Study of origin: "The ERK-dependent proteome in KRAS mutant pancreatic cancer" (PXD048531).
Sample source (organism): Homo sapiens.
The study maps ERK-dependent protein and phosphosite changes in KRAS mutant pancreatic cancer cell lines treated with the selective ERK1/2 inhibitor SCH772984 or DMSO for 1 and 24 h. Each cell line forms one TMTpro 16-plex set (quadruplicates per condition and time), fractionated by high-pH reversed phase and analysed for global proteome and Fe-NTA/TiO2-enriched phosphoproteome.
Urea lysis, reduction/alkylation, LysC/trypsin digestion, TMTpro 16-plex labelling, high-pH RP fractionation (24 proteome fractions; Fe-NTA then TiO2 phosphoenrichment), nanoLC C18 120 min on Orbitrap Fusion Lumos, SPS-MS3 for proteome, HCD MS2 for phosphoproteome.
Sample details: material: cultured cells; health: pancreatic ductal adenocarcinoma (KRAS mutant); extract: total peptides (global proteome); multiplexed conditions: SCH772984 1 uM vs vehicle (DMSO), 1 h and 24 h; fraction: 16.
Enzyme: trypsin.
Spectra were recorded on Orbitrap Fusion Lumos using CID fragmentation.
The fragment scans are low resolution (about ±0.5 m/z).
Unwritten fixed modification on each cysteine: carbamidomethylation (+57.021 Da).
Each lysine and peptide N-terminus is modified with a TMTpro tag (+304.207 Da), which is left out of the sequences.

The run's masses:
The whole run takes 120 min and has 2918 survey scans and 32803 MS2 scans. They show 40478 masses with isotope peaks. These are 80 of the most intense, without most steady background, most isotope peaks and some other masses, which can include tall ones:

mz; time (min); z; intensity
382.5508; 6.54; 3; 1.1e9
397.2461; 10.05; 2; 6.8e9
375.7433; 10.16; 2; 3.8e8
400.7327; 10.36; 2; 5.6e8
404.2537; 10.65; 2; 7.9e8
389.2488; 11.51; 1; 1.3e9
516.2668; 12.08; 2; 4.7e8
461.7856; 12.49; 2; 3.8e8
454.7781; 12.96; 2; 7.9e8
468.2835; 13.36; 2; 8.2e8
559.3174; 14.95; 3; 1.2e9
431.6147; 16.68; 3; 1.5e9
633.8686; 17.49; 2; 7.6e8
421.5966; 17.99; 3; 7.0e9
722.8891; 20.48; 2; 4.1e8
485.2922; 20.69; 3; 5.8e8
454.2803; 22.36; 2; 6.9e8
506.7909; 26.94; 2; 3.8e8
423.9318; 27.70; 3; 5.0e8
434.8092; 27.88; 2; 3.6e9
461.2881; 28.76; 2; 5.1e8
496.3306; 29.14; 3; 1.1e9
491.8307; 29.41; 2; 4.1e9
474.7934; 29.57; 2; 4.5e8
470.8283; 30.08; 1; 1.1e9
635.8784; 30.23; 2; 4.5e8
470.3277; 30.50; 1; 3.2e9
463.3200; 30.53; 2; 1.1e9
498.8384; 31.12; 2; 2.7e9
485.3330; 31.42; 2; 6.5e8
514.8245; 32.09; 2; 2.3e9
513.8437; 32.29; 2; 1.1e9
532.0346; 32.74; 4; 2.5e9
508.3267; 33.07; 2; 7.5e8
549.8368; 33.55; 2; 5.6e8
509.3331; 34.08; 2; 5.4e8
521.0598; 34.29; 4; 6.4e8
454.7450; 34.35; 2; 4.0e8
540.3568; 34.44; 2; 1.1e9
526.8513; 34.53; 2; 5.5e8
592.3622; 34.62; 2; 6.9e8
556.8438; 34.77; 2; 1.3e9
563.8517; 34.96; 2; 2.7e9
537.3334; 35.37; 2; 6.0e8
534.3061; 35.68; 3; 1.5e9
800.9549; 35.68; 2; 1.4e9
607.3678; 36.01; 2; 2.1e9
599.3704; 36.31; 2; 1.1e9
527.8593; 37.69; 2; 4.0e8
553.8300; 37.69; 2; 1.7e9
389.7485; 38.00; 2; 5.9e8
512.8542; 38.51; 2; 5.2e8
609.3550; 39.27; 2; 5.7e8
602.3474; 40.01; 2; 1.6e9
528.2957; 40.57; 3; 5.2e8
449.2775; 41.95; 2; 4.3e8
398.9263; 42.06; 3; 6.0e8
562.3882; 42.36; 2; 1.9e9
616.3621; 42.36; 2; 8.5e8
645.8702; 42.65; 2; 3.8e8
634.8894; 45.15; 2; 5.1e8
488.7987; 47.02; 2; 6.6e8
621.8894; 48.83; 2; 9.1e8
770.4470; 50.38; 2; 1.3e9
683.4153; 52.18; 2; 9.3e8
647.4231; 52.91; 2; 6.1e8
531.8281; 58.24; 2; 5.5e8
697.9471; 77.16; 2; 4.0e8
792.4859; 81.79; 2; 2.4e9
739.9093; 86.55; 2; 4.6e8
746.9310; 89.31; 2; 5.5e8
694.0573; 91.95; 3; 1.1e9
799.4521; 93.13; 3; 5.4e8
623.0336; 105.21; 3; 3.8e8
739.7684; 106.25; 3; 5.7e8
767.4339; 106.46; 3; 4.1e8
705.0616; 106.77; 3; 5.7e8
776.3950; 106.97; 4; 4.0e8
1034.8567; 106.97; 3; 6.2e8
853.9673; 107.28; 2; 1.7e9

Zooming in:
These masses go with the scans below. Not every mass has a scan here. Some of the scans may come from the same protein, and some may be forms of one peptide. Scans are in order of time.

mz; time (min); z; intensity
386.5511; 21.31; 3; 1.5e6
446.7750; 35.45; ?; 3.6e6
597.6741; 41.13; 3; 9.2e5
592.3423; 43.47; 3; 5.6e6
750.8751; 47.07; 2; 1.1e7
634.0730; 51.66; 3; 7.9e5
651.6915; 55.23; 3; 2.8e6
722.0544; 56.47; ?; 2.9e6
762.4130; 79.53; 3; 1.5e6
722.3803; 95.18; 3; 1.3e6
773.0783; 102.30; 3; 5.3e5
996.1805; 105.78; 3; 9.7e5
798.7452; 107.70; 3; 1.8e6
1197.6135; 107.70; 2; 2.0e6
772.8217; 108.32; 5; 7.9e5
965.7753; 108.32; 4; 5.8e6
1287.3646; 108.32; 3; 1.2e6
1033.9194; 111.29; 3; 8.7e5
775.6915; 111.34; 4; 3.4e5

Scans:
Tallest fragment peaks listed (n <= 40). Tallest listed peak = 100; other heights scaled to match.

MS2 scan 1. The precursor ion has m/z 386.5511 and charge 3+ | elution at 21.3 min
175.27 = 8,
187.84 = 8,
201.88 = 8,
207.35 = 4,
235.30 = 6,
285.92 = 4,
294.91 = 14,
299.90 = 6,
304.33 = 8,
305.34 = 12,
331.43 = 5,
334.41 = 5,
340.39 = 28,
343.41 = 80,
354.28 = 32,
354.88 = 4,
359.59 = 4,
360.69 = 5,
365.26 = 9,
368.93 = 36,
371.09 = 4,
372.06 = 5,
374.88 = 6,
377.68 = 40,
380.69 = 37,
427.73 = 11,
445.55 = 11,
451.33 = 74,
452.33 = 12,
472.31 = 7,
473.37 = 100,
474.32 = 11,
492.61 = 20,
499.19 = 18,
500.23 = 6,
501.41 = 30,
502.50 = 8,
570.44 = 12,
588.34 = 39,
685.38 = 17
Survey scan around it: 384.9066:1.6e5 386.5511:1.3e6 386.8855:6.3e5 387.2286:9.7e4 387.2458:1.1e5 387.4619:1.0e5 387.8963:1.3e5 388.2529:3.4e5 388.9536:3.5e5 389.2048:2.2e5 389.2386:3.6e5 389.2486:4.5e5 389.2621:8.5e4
Ion assignments:
* 175.27 = y1 +R
* 304.33 = y2 +E
* 451.33 = y3 +F
* 588.34 = y4 +H
* 294.91 = y4++
* 685.38 = y5 +P
* 343.41 = y5++
* 473.37 = b2 +PA
* 570.44 = b3 +P
* 354.28 = b4++ +H
* 427.73 = b5++ +F
* 492.61 = b6++ +E
* 380.69 = parent-H2O+++
* 452.33 = y3 isotope
* 474.32 = b2 isotope
Rank 1: PAPHFER
Estimated confidence: 99%
Could also be: none
Source protein: Band 4.1-like protein 2 (EPB41L2, O43491) (or a close relative)

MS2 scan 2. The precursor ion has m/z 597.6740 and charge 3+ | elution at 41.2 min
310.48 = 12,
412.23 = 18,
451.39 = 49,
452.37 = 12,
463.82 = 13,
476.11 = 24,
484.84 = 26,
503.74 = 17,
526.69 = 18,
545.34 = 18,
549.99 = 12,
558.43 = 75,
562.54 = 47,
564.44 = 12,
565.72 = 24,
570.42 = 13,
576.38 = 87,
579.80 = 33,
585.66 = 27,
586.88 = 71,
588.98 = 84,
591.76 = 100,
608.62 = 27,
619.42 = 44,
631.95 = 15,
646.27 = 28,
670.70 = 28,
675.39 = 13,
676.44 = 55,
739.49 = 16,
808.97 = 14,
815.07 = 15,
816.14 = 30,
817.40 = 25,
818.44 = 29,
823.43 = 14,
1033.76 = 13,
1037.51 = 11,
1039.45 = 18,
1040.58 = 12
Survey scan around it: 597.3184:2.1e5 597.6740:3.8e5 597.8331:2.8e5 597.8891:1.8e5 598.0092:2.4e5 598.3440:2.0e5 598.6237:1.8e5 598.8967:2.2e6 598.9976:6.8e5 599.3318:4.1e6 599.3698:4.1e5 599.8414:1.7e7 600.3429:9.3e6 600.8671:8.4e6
Ion assignments:
* 451.39 = y1 +K
* 619.42 = y3 +PA
* 310.48 = y3++
* 676.44 = y4 +G
* 823.43 = y5 +M[Oxidation]
* 526.69 = y7++ +TQ
* 631.95 = y9++ +PL
* 675.39 = y10++ +S
* 739.49 = b4
* 484.84 = b6++ +TQ
* 558.43 = b7++ +M[Oxidation]
* 586.88 = b8++ +G
* 591.76 = parent-H2O+++
* 452.37 = y1 isotope
Rank 1: HSPLTQM[Oxidation]GPAK
Estimated confidence: 99%
Could also be: none
Source protein: Small ribosomal subunit protein bS1m (MRPS28, Q9Y2Q9)

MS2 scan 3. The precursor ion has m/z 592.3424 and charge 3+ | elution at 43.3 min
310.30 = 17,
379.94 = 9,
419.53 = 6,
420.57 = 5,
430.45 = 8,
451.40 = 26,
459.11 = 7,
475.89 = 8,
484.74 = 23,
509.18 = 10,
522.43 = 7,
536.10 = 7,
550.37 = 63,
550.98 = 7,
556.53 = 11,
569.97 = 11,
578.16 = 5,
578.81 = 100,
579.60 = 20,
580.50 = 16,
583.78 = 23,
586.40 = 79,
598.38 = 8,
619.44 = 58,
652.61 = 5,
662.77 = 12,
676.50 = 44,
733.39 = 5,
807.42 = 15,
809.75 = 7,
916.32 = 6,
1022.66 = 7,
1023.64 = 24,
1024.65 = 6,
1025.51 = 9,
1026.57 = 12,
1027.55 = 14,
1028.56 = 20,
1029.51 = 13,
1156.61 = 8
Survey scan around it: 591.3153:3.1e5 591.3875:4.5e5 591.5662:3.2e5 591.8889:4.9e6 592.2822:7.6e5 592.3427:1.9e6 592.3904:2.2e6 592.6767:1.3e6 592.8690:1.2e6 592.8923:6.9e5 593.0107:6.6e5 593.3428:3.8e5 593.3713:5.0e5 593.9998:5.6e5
Compared with scan 2, this peptide measures about 15.99 Da lighter. The peaks in common include scan 2's b6++, y1, y3, y3++ and y4. Moved by the same mass, divided by the ion's charge: that scan's b7++ to 550.37, b8++ to 578.81, y5 to 807.42.
Ion assignments:
* 451.40 = y1 +K
* 522.43 = y2 +A
* 619.44 = y3 +P
* 310.30 = y3++
* 676.50 = y4 +G
* 807.42 = y5 +M
* 484.74 = b6++
* 550.37 = b7++ +M
* 1156.61 = b8 +G
* 578.81 = b8++
* 662.77 = b10++ +PA
* 475.89 = b6-H2O++
* 569.97 = b8-H2O++
* 598.38 = a3
* 586.40 = parent-H2O+++
Rank 1: HSPLTQMGPAK
Estimated confidence: 99%
Could also be: none
Source protein: Small ribosomal subunit protein bS1m (MRPS28, Q9Y2Q9)

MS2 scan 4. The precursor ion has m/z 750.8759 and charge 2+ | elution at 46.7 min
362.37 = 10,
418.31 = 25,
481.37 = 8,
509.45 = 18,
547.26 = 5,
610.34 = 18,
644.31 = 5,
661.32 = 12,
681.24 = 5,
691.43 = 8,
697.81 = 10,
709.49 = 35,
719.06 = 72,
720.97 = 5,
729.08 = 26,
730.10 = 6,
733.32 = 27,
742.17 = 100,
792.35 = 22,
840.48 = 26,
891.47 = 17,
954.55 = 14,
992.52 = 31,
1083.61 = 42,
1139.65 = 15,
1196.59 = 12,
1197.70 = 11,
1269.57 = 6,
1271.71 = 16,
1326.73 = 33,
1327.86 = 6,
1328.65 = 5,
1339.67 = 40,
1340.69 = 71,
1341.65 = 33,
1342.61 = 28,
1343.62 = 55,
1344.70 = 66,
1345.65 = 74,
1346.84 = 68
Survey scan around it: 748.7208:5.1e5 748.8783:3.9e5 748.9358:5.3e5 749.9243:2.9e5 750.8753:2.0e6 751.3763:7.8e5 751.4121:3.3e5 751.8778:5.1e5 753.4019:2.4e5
Ion assignments:
* 418.31 = y3 +NER
* 547.26 = y4 +E
* 661.32 = y5 +N
* 792.35 = y6 +M
* 891.47 = y7 +V
* 992.52 = y8 +T
* 1139.65 = y9 +F
* 362.37 = b1 +G
* 509.45 = b2 +F
* 610.34 = b3 +T
* 709.49 = b4 +V
* 840.48 = b5 +M
* 954.55 = b6 +N
* 1083.61 = b7 +E
* 1326.73 = b9 +NE
* 644.31 = y5-NH3
* 691.43 = b4-H2O
* 481.37 = a2
* 742.17 = parent-H2O++
* 1327.86 = b9 isotope
Rank 1: GFTVMNENER
Estimated confidence: 99%
Could also be: none
Source protein: Choline-phosphate cytidylyltransferase A (PCYT1A, P49585)

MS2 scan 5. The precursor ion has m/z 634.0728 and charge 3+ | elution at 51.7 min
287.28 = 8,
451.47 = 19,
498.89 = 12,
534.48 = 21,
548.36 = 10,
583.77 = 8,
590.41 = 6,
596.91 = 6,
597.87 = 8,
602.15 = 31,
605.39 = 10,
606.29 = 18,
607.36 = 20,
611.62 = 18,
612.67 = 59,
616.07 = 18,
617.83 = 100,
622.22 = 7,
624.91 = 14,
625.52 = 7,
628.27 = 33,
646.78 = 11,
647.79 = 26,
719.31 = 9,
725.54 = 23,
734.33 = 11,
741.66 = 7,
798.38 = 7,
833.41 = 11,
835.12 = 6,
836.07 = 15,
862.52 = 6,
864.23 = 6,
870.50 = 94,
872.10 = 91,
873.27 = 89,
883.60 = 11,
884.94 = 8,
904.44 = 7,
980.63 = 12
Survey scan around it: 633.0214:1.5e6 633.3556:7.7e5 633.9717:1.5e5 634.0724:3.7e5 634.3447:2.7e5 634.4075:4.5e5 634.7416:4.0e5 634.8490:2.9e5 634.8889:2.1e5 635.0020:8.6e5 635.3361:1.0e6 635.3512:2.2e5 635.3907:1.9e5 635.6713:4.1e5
Ion assignments:
* 451.47 = y1 +K
* 883.60 = y2 +K
* 498.89 = y3++ +I
* 534.48 = y4++ +A
* 583.77 = y5++ +V
* 741.66 = y8++ +SEV
* 734.33 = b4
* 833.41 = b5 +V
* 904.44 = b6 +A
* 725.54 = b8++ +IK
* 607.36 = a3
* 628.27 = parent-H2O+++
Rank 1: NSEVVAIKK
Estimated confidence: 99%
Could also be: none
Source protein: Serine/threonine-protein kinase TAO2 (TAOK2, Q9UL54)

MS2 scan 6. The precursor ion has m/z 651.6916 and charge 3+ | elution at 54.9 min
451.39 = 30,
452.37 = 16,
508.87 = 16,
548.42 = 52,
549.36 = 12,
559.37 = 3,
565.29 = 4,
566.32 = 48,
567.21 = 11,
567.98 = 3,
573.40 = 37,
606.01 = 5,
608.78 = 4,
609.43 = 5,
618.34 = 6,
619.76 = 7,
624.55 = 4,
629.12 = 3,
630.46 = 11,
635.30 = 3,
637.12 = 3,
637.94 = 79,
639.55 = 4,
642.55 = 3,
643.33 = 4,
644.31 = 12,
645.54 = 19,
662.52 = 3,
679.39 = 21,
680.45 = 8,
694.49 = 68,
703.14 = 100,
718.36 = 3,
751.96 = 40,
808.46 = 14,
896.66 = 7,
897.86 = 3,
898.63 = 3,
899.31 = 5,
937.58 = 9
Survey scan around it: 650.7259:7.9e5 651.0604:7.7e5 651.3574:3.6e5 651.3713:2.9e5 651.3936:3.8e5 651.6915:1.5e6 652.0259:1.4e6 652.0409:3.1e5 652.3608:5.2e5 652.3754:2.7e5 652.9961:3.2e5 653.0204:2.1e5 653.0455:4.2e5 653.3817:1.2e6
Ion assignments:
* 451.39 = y1 +K
* 566.32 = y2 +D
* 679.39 = y3 +L
* 808.46 = y4 +E
* 937.58 = y5 +E
* 643.33 = b3 +HSN
* 508.87 = b6++ +LM[Oxidation]L
* 573.40 = b7++ +E
* 637.94 = b8++ +E
* 694.49 = b9++ +L
* 751.96 = b10++ +D
* 567.21 = y2 isotope
* 680.45 = y3 isotope
Rank 1: HSNLM[Oxidation]LEELDK
Estimated confidence: 99%
Could also be: none
Source protein: Band 4.1-like protein 2 (EPB41L2, O43491)

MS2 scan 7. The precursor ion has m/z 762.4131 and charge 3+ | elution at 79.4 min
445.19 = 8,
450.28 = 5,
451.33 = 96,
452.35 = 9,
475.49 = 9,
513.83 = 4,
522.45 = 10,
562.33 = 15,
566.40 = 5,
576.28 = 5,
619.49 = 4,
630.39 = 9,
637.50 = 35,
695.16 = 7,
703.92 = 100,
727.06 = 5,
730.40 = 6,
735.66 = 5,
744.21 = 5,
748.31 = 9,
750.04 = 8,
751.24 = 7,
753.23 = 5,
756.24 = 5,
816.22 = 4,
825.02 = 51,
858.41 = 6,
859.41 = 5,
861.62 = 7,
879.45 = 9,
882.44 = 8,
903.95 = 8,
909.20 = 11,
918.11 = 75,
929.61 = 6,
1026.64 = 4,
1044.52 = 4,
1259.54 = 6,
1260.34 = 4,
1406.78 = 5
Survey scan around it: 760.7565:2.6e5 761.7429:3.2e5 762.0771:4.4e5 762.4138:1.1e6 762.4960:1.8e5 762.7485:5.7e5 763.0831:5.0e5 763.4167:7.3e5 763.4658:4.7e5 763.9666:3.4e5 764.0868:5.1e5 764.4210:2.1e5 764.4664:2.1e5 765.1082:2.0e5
Ion assignments:
* 451.33 = y1 +K
* 522.45 = y2 +A
* 637.50 = y3 +N[Deamidated]
* 879.45 = y5 +LE
* 475.49 = b2 +GL
* 562.33 = b3 +S
* 730.40 = b5 +PA
* 858.41 = b6 +Q
* 929.61 = b7 +A
* 1044.52 = b8 +D
* 566.40 = b9++ +S
* 1259.54 = b10 +Q
* 630.39 = b10++
* 1406.78 = b11 +F
* 703.92 = b11++
* 825.02 = b13++ +LE
* 882.44 = b14++ +N[Deamidated]
* 918.11 = b15++ +A
* 619.49 = y3-H2O
* 748.31 = y4-H2O
* 861.62 = y5-H2O
* 909.20 = b15-H2O++
* 452.35 = y1 isotope
* 1260.34 = b10 isotope
Rank 1: GLSPAQADSQFLEN[Deamidated]AK
Estimated confidence: 99%
Could also be: none
Source protein: Band 4.1-like protein 2 (EPB41L2, O43491)

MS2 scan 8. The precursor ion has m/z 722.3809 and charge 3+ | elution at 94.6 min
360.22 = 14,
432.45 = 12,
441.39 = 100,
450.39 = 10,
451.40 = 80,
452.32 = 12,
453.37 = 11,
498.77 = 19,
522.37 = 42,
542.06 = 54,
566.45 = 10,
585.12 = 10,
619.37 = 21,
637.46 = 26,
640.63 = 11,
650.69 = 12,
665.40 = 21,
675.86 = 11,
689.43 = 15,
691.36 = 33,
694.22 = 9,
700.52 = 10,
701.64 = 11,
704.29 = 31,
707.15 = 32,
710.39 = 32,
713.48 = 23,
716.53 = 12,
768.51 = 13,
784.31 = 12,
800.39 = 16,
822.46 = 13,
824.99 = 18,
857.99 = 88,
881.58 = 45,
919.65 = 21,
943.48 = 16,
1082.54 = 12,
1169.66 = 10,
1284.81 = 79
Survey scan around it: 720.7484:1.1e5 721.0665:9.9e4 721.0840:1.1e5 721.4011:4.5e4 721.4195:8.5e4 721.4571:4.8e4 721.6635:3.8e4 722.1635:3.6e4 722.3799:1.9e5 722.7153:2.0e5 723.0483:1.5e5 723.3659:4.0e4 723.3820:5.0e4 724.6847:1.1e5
Ion assignments:
* 451.40 = y1 +K
* 522.37 = y2 +A
* 637.46 = y3 +D
* 784.31 = y4 +F
* 881.58 = y5 +P
* 441.39 = y5++
* 498.77 = y6++ +D
* 689.43 = b4
* 919.65 = b6 +DD
* 1082.54 = b7 +Y
* 542.06 = b7++
* 1169.66 = b8 +S
* 1284.81 = b9 +D
* 691.36 = b10++ +P
* 857.99 = b13++ +FDA
* 619.37 = y3-H2O
* 716.53 = parent-H2O+++
* 452.32 = y1 isotope
Rank 1: VTIADDYSDPFDAK
Estimated confidence: 99%
Could also be: none
Source protein: SH2 domain-containing adapter protein B (SHB, Q15464)

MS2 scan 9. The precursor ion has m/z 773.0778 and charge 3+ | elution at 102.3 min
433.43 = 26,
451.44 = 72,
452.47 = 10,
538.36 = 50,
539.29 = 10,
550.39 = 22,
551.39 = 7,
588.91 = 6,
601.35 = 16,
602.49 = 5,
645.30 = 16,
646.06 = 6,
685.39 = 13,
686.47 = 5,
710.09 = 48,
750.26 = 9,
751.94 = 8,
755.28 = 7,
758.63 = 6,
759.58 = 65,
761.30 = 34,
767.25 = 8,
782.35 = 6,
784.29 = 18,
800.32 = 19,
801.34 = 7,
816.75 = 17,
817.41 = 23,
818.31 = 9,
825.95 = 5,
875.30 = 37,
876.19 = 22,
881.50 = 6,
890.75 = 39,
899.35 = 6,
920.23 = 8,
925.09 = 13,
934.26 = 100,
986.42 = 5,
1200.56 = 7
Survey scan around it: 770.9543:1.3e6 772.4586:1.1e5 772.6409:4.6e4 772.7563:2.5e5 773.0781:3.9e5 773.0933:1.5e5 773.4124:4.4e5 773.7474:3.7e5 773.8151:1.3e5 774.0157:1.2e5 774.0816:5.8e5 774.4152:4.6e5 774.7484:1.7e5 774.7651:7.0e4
Ion assignments:
* 451.44 = y1 +K
* 538.36 = y2 +S
* 685.39 = y3 +F
* 800.32 = y4 +D
* 899.35 = y5 +V
* 601.35 = b3 +QPA
* 588.91 = b8++
* 645.30 = b9++ +I
* 710.09 = b10++ +E
* 759.58 = b11++ +V
* 816.75 = b12++ +D
* 890.75 = b13++ +F
* 934.26 = b14++ +S
* 782.35 = y4-H2O
* 750.26 = b11-H2O++
* 925.09 = b14-H2O++
* 433.43 = b1 or y1-H2O
* 767.25 = parent-H2O+++
* 452.47 = y1 isotope
* 539.29 = y2 isotope
* 602.49 = b3 isotope
* 686.47 = y3 isotope
* 801.34 = y4 isotope
Rank 1: QPAPFSDEIEVDFSK
Estimated confidence: 99%
Could also be: none
Source protein: Choline-phosphate cytidylyltransferase A (PCYT1A, P49585)

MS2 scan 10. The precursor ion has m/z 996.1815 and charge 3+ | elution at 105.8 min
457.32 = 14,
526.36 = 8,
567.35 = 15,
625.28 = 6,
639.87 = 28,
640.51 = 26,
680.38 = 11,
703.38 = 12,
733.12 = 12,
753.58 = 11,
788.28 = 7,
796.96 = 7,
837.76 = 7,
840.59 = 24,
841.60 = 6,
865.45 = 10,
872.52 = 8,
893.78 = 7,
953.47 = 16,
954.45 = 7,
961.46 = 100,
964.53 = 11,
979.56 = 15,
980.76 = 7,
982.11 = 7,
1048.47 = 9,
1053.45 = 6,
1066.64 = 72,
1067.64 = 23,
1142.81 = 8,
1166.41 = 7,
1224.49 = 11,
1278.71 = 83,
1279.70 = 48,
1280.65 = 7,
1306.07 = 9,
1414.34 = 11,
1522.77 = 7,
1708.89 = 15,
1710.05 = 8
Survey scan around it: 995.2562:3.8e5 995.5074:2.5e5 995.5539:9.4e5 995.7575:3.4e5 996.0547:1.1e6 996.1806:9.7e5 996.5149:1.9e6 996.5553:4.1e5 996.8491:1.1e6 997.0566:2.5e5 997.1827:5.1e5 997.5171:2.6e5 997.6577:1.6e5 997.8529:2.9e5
Ion assignments:
* 703.38 = y5
* 953.47 = y7 +IH
* 1278.71 = y10 +PEV
* 639.87 = y10++
* 733.12 = y12++ +SV
* 961.46 = y16++
* 567.35 = b2 +YV
* 865.45 = b5 +LGQ
* 979.56 = b6 +N
* 1066.64 = b7 +S
* 1522.77 = b11
* 1708.89 = b13 +SV
* 1142.81 = b18++
* 1224.49 = b19++ +Y
* 1306.07 = b20++ +Y
* 680.38 = b3 or y11-H2O++
* 840.59 = y22+++ or y6
* 954.45 = y7 isotope
* 1067.64 = b7 isotope
* 1279.70 = y10 isotope
* 1710.05 = b13 isotope
Rank 1: YVLGQNSPPFDSVPEVIHYYTTR
Estimated confidence: 99%
Could also be: none
Source protein: SH2 domain-containing adapter protein B (SHB, Q15464)

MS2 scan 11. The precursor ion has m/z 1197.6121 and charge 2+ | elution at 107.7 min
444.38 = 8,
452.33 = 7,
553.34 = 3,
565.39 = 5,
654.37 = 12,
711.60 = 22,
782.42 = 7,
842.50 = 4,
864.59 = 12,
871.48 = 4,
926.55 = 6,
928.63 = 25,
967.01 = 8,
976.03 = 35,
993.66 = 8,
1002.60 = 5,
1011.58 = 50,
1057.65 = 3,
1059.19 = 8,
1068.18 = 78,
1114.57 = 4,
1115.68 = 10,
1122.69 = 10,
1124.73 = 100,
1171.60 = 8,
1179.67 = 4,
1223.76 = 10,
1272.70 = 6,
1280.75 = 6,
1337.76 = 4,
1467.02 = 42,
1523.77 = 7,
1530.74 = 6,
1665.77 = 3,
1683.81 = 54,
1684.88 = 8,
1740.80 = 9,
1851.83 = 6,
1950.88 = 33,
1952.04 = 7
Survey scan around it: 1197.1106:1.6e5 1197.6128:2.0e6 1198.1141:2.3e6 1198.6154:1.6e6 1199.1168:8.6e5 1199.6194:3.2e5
Ion assignments:
* 444.38 = y4
* 711.60 = y7 +PAV
* 871.48 = y8 +C
* 928.63 = y9 +G
* 1057.65 = y10 +E
* 1114.57 = y11 +G
* 1171.60 = y12 +G
* 1272.70 = y13 +T
* 1530.74 = y15 +EE
* 1740.80 = y17 +PI
* 452.33 = b1 +F
* 553.34 = b2 +T
* 654.37 = b3 +T
* 864.59 = b5 +PI
* 993.66 = b6 +E
* 1122.69 = b7 +E
* 1223.76 = b8 +T
* 1280.75 = b9 +G
* 1337.76 = b10 +G
* 1467.02 = b11 +E
* 1523.77 = b12 +G
* 1683.81 = b13 +C
* 1851.83 = b15 +PA
* 1950.88 = b16 +V
* 1665.77 = b13-H2O
* 1684.88 = b13 isotope
* 1952.04 = b16 isotope
Rank 1: FTTPIEETGGEGCPAVALIQ
Estimated confidence: 99%
Could also be: none
Source protein: Tumor necrosis factor receptor superfamily member 12A (TNFRSF12A, Q9NP84)

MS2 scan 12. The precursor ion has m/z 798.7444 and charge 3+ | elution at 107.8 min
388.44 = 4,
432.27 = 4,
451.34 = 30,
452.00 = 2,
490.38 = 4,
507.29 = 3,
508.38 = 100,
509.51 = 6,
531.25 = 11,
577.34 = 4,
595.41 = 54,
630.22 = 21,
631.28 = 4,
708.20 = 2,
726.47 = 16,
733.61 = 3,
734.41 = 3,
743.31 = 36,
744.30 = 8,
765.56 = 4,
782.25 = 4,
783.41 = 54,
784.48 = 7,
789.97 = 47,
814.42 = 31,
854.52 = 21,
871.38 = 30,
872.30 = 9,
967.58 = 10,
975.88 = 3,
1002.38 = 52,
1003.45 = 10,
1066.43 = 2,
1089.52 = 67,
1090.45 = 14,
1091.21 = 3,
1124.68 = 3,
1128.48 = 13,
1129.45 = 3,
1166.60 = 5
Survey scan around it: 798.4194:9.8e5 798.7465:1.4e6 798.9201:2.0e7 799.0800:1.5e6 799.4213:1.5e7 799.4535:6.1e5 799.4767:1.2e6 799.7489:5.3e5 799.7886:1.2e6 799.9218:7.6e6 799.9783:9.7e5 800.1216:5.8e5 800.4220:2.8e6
Ion assignments:
* 871.38 = y8
* 975.88 = b16++
* 1124.68 = b19++ +ALI
* 854.52 = y8-NH3
* 1002.38 = b17-H2O++
* 872.30 = y8 isotope
Rank 1: FTTPIEETGGEGCPAVALIQ
Estimated confidence: 60%
Could also be: something else [40%]
Source protein: Tumor necrosis factor receptor superfamily member 12A (TNFRSF12A, Q9NP84), if the peptide is right

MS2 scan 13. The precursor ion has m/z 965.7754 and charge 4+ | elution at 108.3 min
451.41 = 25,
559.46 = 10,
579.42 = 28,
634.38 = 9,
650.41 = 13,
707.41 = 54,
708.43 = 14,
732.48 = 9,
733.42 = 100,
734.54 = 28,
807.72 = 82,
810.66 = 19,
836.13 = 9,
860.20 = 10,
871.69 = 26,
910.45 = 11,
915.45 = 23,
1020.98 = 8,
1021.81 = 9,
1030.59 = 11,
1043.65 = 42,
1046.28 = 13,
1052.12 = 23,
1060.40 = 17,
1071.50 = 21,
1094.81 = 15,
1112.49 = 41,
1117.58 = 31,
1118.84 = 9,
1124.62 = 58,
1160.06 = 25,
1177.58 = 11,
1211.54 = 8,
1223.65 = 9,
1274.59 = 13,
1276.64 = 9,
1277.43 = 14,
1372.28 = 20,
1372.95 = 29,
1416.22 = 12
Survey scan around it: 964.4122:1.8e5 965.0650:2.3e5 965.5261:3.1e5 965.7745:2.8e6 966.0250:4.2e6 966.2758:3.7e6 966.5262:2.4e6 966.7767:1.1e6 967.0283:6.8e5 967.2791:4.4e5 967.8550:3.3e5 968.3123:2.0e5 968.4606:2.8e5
Ion assignments:
* 451.41 = y1 +K
* 579.42 = y2 +Q
* 650.41 = y3 +A
* 707.41 = y4 +G
* 1177.58 = y8
* 810.66 = y12++
* 860.20 = y13++ +V
* 910.45 = y14++ +T
* 1060.40 = y17++ +SVI
* 1124.62 = y19++ +GA
* 1160.06 = y20++ +A
* 1223.65 = y21++ +Q
* 1274.59 = y22++ +T
* 1372.28 = y24++ +PV
* 1416.22 = y25++ +S
* 634.38 = b3 +EEA
* 733.42 = b4 +V
* 1030.59 = b7 +PEA
* 1117.58 = b8 +S
* 559.46 = b8++
* 807.72 = b13++
* 836.13 = b14++ +G
* 871.69 = b15++ +A
* 915.45 = b16++ +S
* 1020.98 = b18++ +VI
* 1071.50 = b19++ +T
* 1276.64 = b23-H2O++
* 708.43 = y4 isotope
* 734.54 = b4 isotope
Rank 1: EEAVPEASPVTQAGASVITVETVIQENVGAQK
Estimated confidence: 99%
Could also be: none
Source protein: Band 4.1-like protein 2 (EPB41L2, O43491)

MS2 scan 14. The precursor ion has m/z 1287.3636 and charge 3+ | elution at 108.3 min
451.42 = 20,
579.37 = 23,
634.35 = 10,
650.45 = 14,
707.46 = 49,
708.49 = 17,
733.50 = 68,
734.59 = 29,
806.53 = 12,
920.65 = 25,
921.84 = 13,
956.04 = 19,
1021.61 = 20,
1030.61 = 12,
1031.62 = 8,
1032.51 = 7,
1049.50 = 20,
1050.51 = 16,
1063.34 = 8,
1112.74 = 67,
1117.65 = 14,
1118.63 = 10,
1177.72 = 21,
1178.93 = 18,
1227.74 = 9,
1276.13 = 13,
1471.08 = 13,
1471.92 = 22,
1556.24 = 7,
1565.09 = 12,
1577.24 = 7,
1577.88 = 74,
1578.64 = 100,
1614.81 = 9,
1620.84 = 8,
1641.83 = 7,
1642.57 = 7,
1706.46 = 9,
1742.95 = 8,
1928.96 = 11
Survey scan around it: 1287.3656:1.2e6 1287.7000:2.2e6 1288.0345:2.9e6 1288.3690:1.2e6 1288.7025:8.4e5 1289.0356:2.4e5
Same neutral mass as scan 13, at another charge and at about the same time. Recurring here: scan 13's b4, b7, b8, y1, y2, y3, y4 and y8.
Ion assignments:
* 451.42 = y1 +K
* 579.37 = y2 +Q
* 650.45 = y3 +A
* 707.46 = y4 +G
* 806.53 = y5 +V
* 920.65 = y6 +N
* 1177.72 = y8 +QE
* 634.35 = b3 +EEA
* 733.50 = b4 +V
* 1030.61 = b7 +PEA
* 1117.65 = b8 +S
* 1471.08 = b26++
* 1577.24 = b28++ +NV
* 1641.83 = b30++ +GA
* 1556.24 = y28-NH3++
* 708.49 = y4 isotope
* 734.59 = b4 isotope
* 921.84 = y6 isotope
* 1118.63 = b8 isotope
Rank 1: EEAVPEASPVTQAGASVITVETVIQENVGAQK
Estimated confidence: 90%
Could also be: none
Source protein: Band 4.1-like protein 2 (EPB41L2, O43491)

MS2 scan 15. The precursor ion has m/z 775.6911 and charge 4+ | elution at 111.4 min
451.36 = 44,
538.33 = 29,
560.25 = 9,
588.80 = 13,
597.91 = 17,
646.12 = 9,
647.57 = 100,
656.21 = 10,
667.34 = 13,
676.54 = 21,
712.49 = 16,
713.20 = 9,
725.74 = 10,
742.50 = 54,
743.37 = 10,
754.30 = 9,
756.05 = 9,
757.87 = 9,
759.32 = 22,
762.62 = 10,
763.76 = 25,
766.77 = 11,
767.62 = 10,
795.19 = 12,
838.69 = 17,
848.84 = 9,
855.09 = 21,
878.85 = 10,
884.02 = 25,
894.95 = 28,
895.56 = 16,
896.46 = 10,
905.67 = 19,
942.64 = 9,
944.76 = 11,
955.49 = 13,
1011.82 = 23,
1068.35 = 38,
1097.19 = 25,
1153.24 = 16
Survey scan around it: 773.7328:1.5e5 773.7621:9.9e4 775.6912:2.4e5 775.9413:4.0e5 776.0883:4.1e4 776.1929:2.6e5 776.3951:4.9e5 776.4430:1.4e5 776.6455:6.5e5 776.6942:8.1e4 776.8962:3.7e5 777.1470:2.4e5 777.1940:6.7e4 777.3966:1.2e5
Ion assignments:
* 451.36 = y1 +K
* 538.33 = y2 +S
* 667.34 = y3 +E
* 646.12 = y9++
* 838.69 = y13++
* 894.95 = y14++ +L
* 944.76 = y15++ +V
* 895.56 = b6
* 905.67 = b15++
* 955.49 = b16++ +V
* 1011.82 = b17++ +L
* 1068.35 = b18++ +L
* 1153.24 = b20++ +GI
* 896.46 = b6 isotope
Rank 1: FLGATTDTTVLEANAVLLGIQESK
Estimated confidence: 90%
Could also be: none
Source protein: Small ribosomal subunit protein bS1m (MRPS28, Q9Y2Q9)

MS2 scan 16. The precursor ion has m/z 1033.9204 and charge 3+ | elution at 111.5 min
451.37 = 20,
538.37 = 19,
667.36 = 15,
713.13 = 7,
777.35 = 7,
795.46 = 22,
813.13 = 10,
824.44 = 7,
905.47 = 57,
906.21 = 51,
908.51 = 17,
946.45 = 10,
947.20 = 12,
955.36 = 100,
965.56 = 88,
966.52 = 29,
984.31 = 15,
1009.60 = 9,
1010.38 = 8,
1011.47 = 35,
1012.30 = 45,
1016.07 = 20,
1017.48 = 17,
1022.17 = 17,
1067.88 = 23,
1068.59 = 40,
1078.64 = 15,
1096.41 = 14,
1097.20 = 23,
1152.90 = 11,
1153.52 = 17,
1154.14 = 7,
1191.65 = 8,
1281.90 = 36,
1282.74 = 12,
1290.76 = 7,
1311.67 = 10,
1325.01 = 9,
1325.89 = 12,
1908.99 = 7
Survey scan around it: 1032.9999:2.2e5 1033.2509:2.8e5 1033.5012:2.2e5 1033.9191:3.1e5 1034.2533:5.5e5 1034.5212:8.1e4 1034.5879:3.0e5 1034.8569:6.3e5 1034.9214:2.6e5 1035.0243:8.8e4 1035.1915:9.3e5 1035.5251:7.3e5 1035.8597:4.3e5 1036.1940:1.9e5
The same neutral mass as scan 15, at another charge and at about the same time. Shared peaks include scan 15's b15++, b16++, b17++, b18++, y1, y2 and y3.
Ion assignments:
* 451.37 = y1 +K
* 538.37 = y2 +S
* 667.36 = y3 +E
* 795.46 = y4 +Q
* 908.51 = y5 +I
* 965.56 = y6 +G
* 1078.64 = y7 +L
* 1191.65 = y8 +L
* 1290.76 = y9 +V
* 1325.01 = y23++
* 1311.67 = b10
* 713.13 = b11++ +L
* 813.13 = b13++ +EA
* 905.47 = b15++ +NA
* 1908.99 = b16 +V
* 955.36 = b16++
* 1011.47 = b17++ +L
* 1068.59 = b18++ +L
* 1096.41 = b19++ +G
* 1281.90 = b22++ +IQE
* 1153.52 = y19++ or b20++
* 966.52 = y6 isotope
Rank 1: FLGATTDTTVLEANAVLLGIQESK
Estimated confidence: 99%
Could also be: none
Source protein: Small ribosomal subunit protein bS1m (MRPS28, Q9Y2Q9)

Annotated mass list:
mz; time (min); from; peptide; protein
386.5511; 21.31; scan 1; PAPHFER; EPB41L2 (or a close relative)
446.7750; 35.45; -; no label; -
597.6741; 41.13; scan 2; HSPLTQM[Oxidation]GPAK; MRPS28
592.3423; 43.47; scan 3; HSPLTQMGPAK; MRPS28
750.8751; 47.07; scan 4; GFTVMNENER; PCYT1A
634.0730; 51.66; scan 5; NSEVVAIKK; TAOK2
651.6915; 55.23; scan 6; HSNLM[Oxidation]LEELDK; EPB41L2
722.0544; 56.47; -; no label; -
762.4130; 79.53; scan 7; GLSPAQADSQFLEN[Deamidated]AK; EPB41L2
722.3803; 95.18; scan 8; VTIADDYSDPFDAK; SHB
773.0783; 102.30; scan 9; QPAPFSDEIEVDFSK; PCYT1A
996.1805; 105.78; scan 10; YVLGQNSPPFDSVPEVIHYYTTR; SHB
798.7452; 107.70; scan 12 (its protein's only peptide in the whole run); FTTPIEETGGEGCPAVALIQ (uncertain); TNFRSF12A, if the peptide is right (rests on one peptide)
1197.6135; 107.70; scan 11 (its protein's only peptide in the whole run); FTTPIEETGGEGCPAVALIQ; TNFRSF12A (rests on one peptide)
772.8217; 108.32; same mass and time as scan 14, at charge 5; EEAVPEASPVTQAGASVITVETVIQENVGAQK; EPB41L2
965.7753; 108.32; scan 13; EEAVPEASPVTQAGASVITVETVIQENVGAQK; EPB41L2
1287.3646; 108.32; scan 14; EEAVPEASPVTQAGASVITVETVIQENVGAQK; EPB41L2
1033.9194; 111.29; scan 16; FLGATTDTTVLEANAVLLGIQESK; MRPS28
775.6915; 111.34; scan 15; FLGATTDTTVLEANAVLLGIQESK; MRPS28

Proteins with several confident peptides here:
- Scans 1, 6, 7, 13 and 14: 4 peptides of Band 4.1-like protein 2 (EPB41L2, O43491). These scans cover residues 384-399, 535-541, 626-636 and 791-822 of its 1005 residues. 1 of the peptides could also come from a close relative.
- Scans 2, 3, 15 and 16: 2 peptides of Small ribosomal subunit protein bS1m (MRPS28, Q9Y2Q9). These scans cover residues 86-96 and 153-176 of its 187 residues.
- Scans 4 and 9: 2 peptides of Choline-phosphate cytidylyltransferase A (PCYT1A, P49585). These scans cover residues 43-57 and 123-132 of its 367 residues.
- Scans 8 and 10: 2 peptides of SH2 domain-containing adapter protein B (SHB, Q15464). These scans cover residues 240-253 and 466-488 of its 509 residues.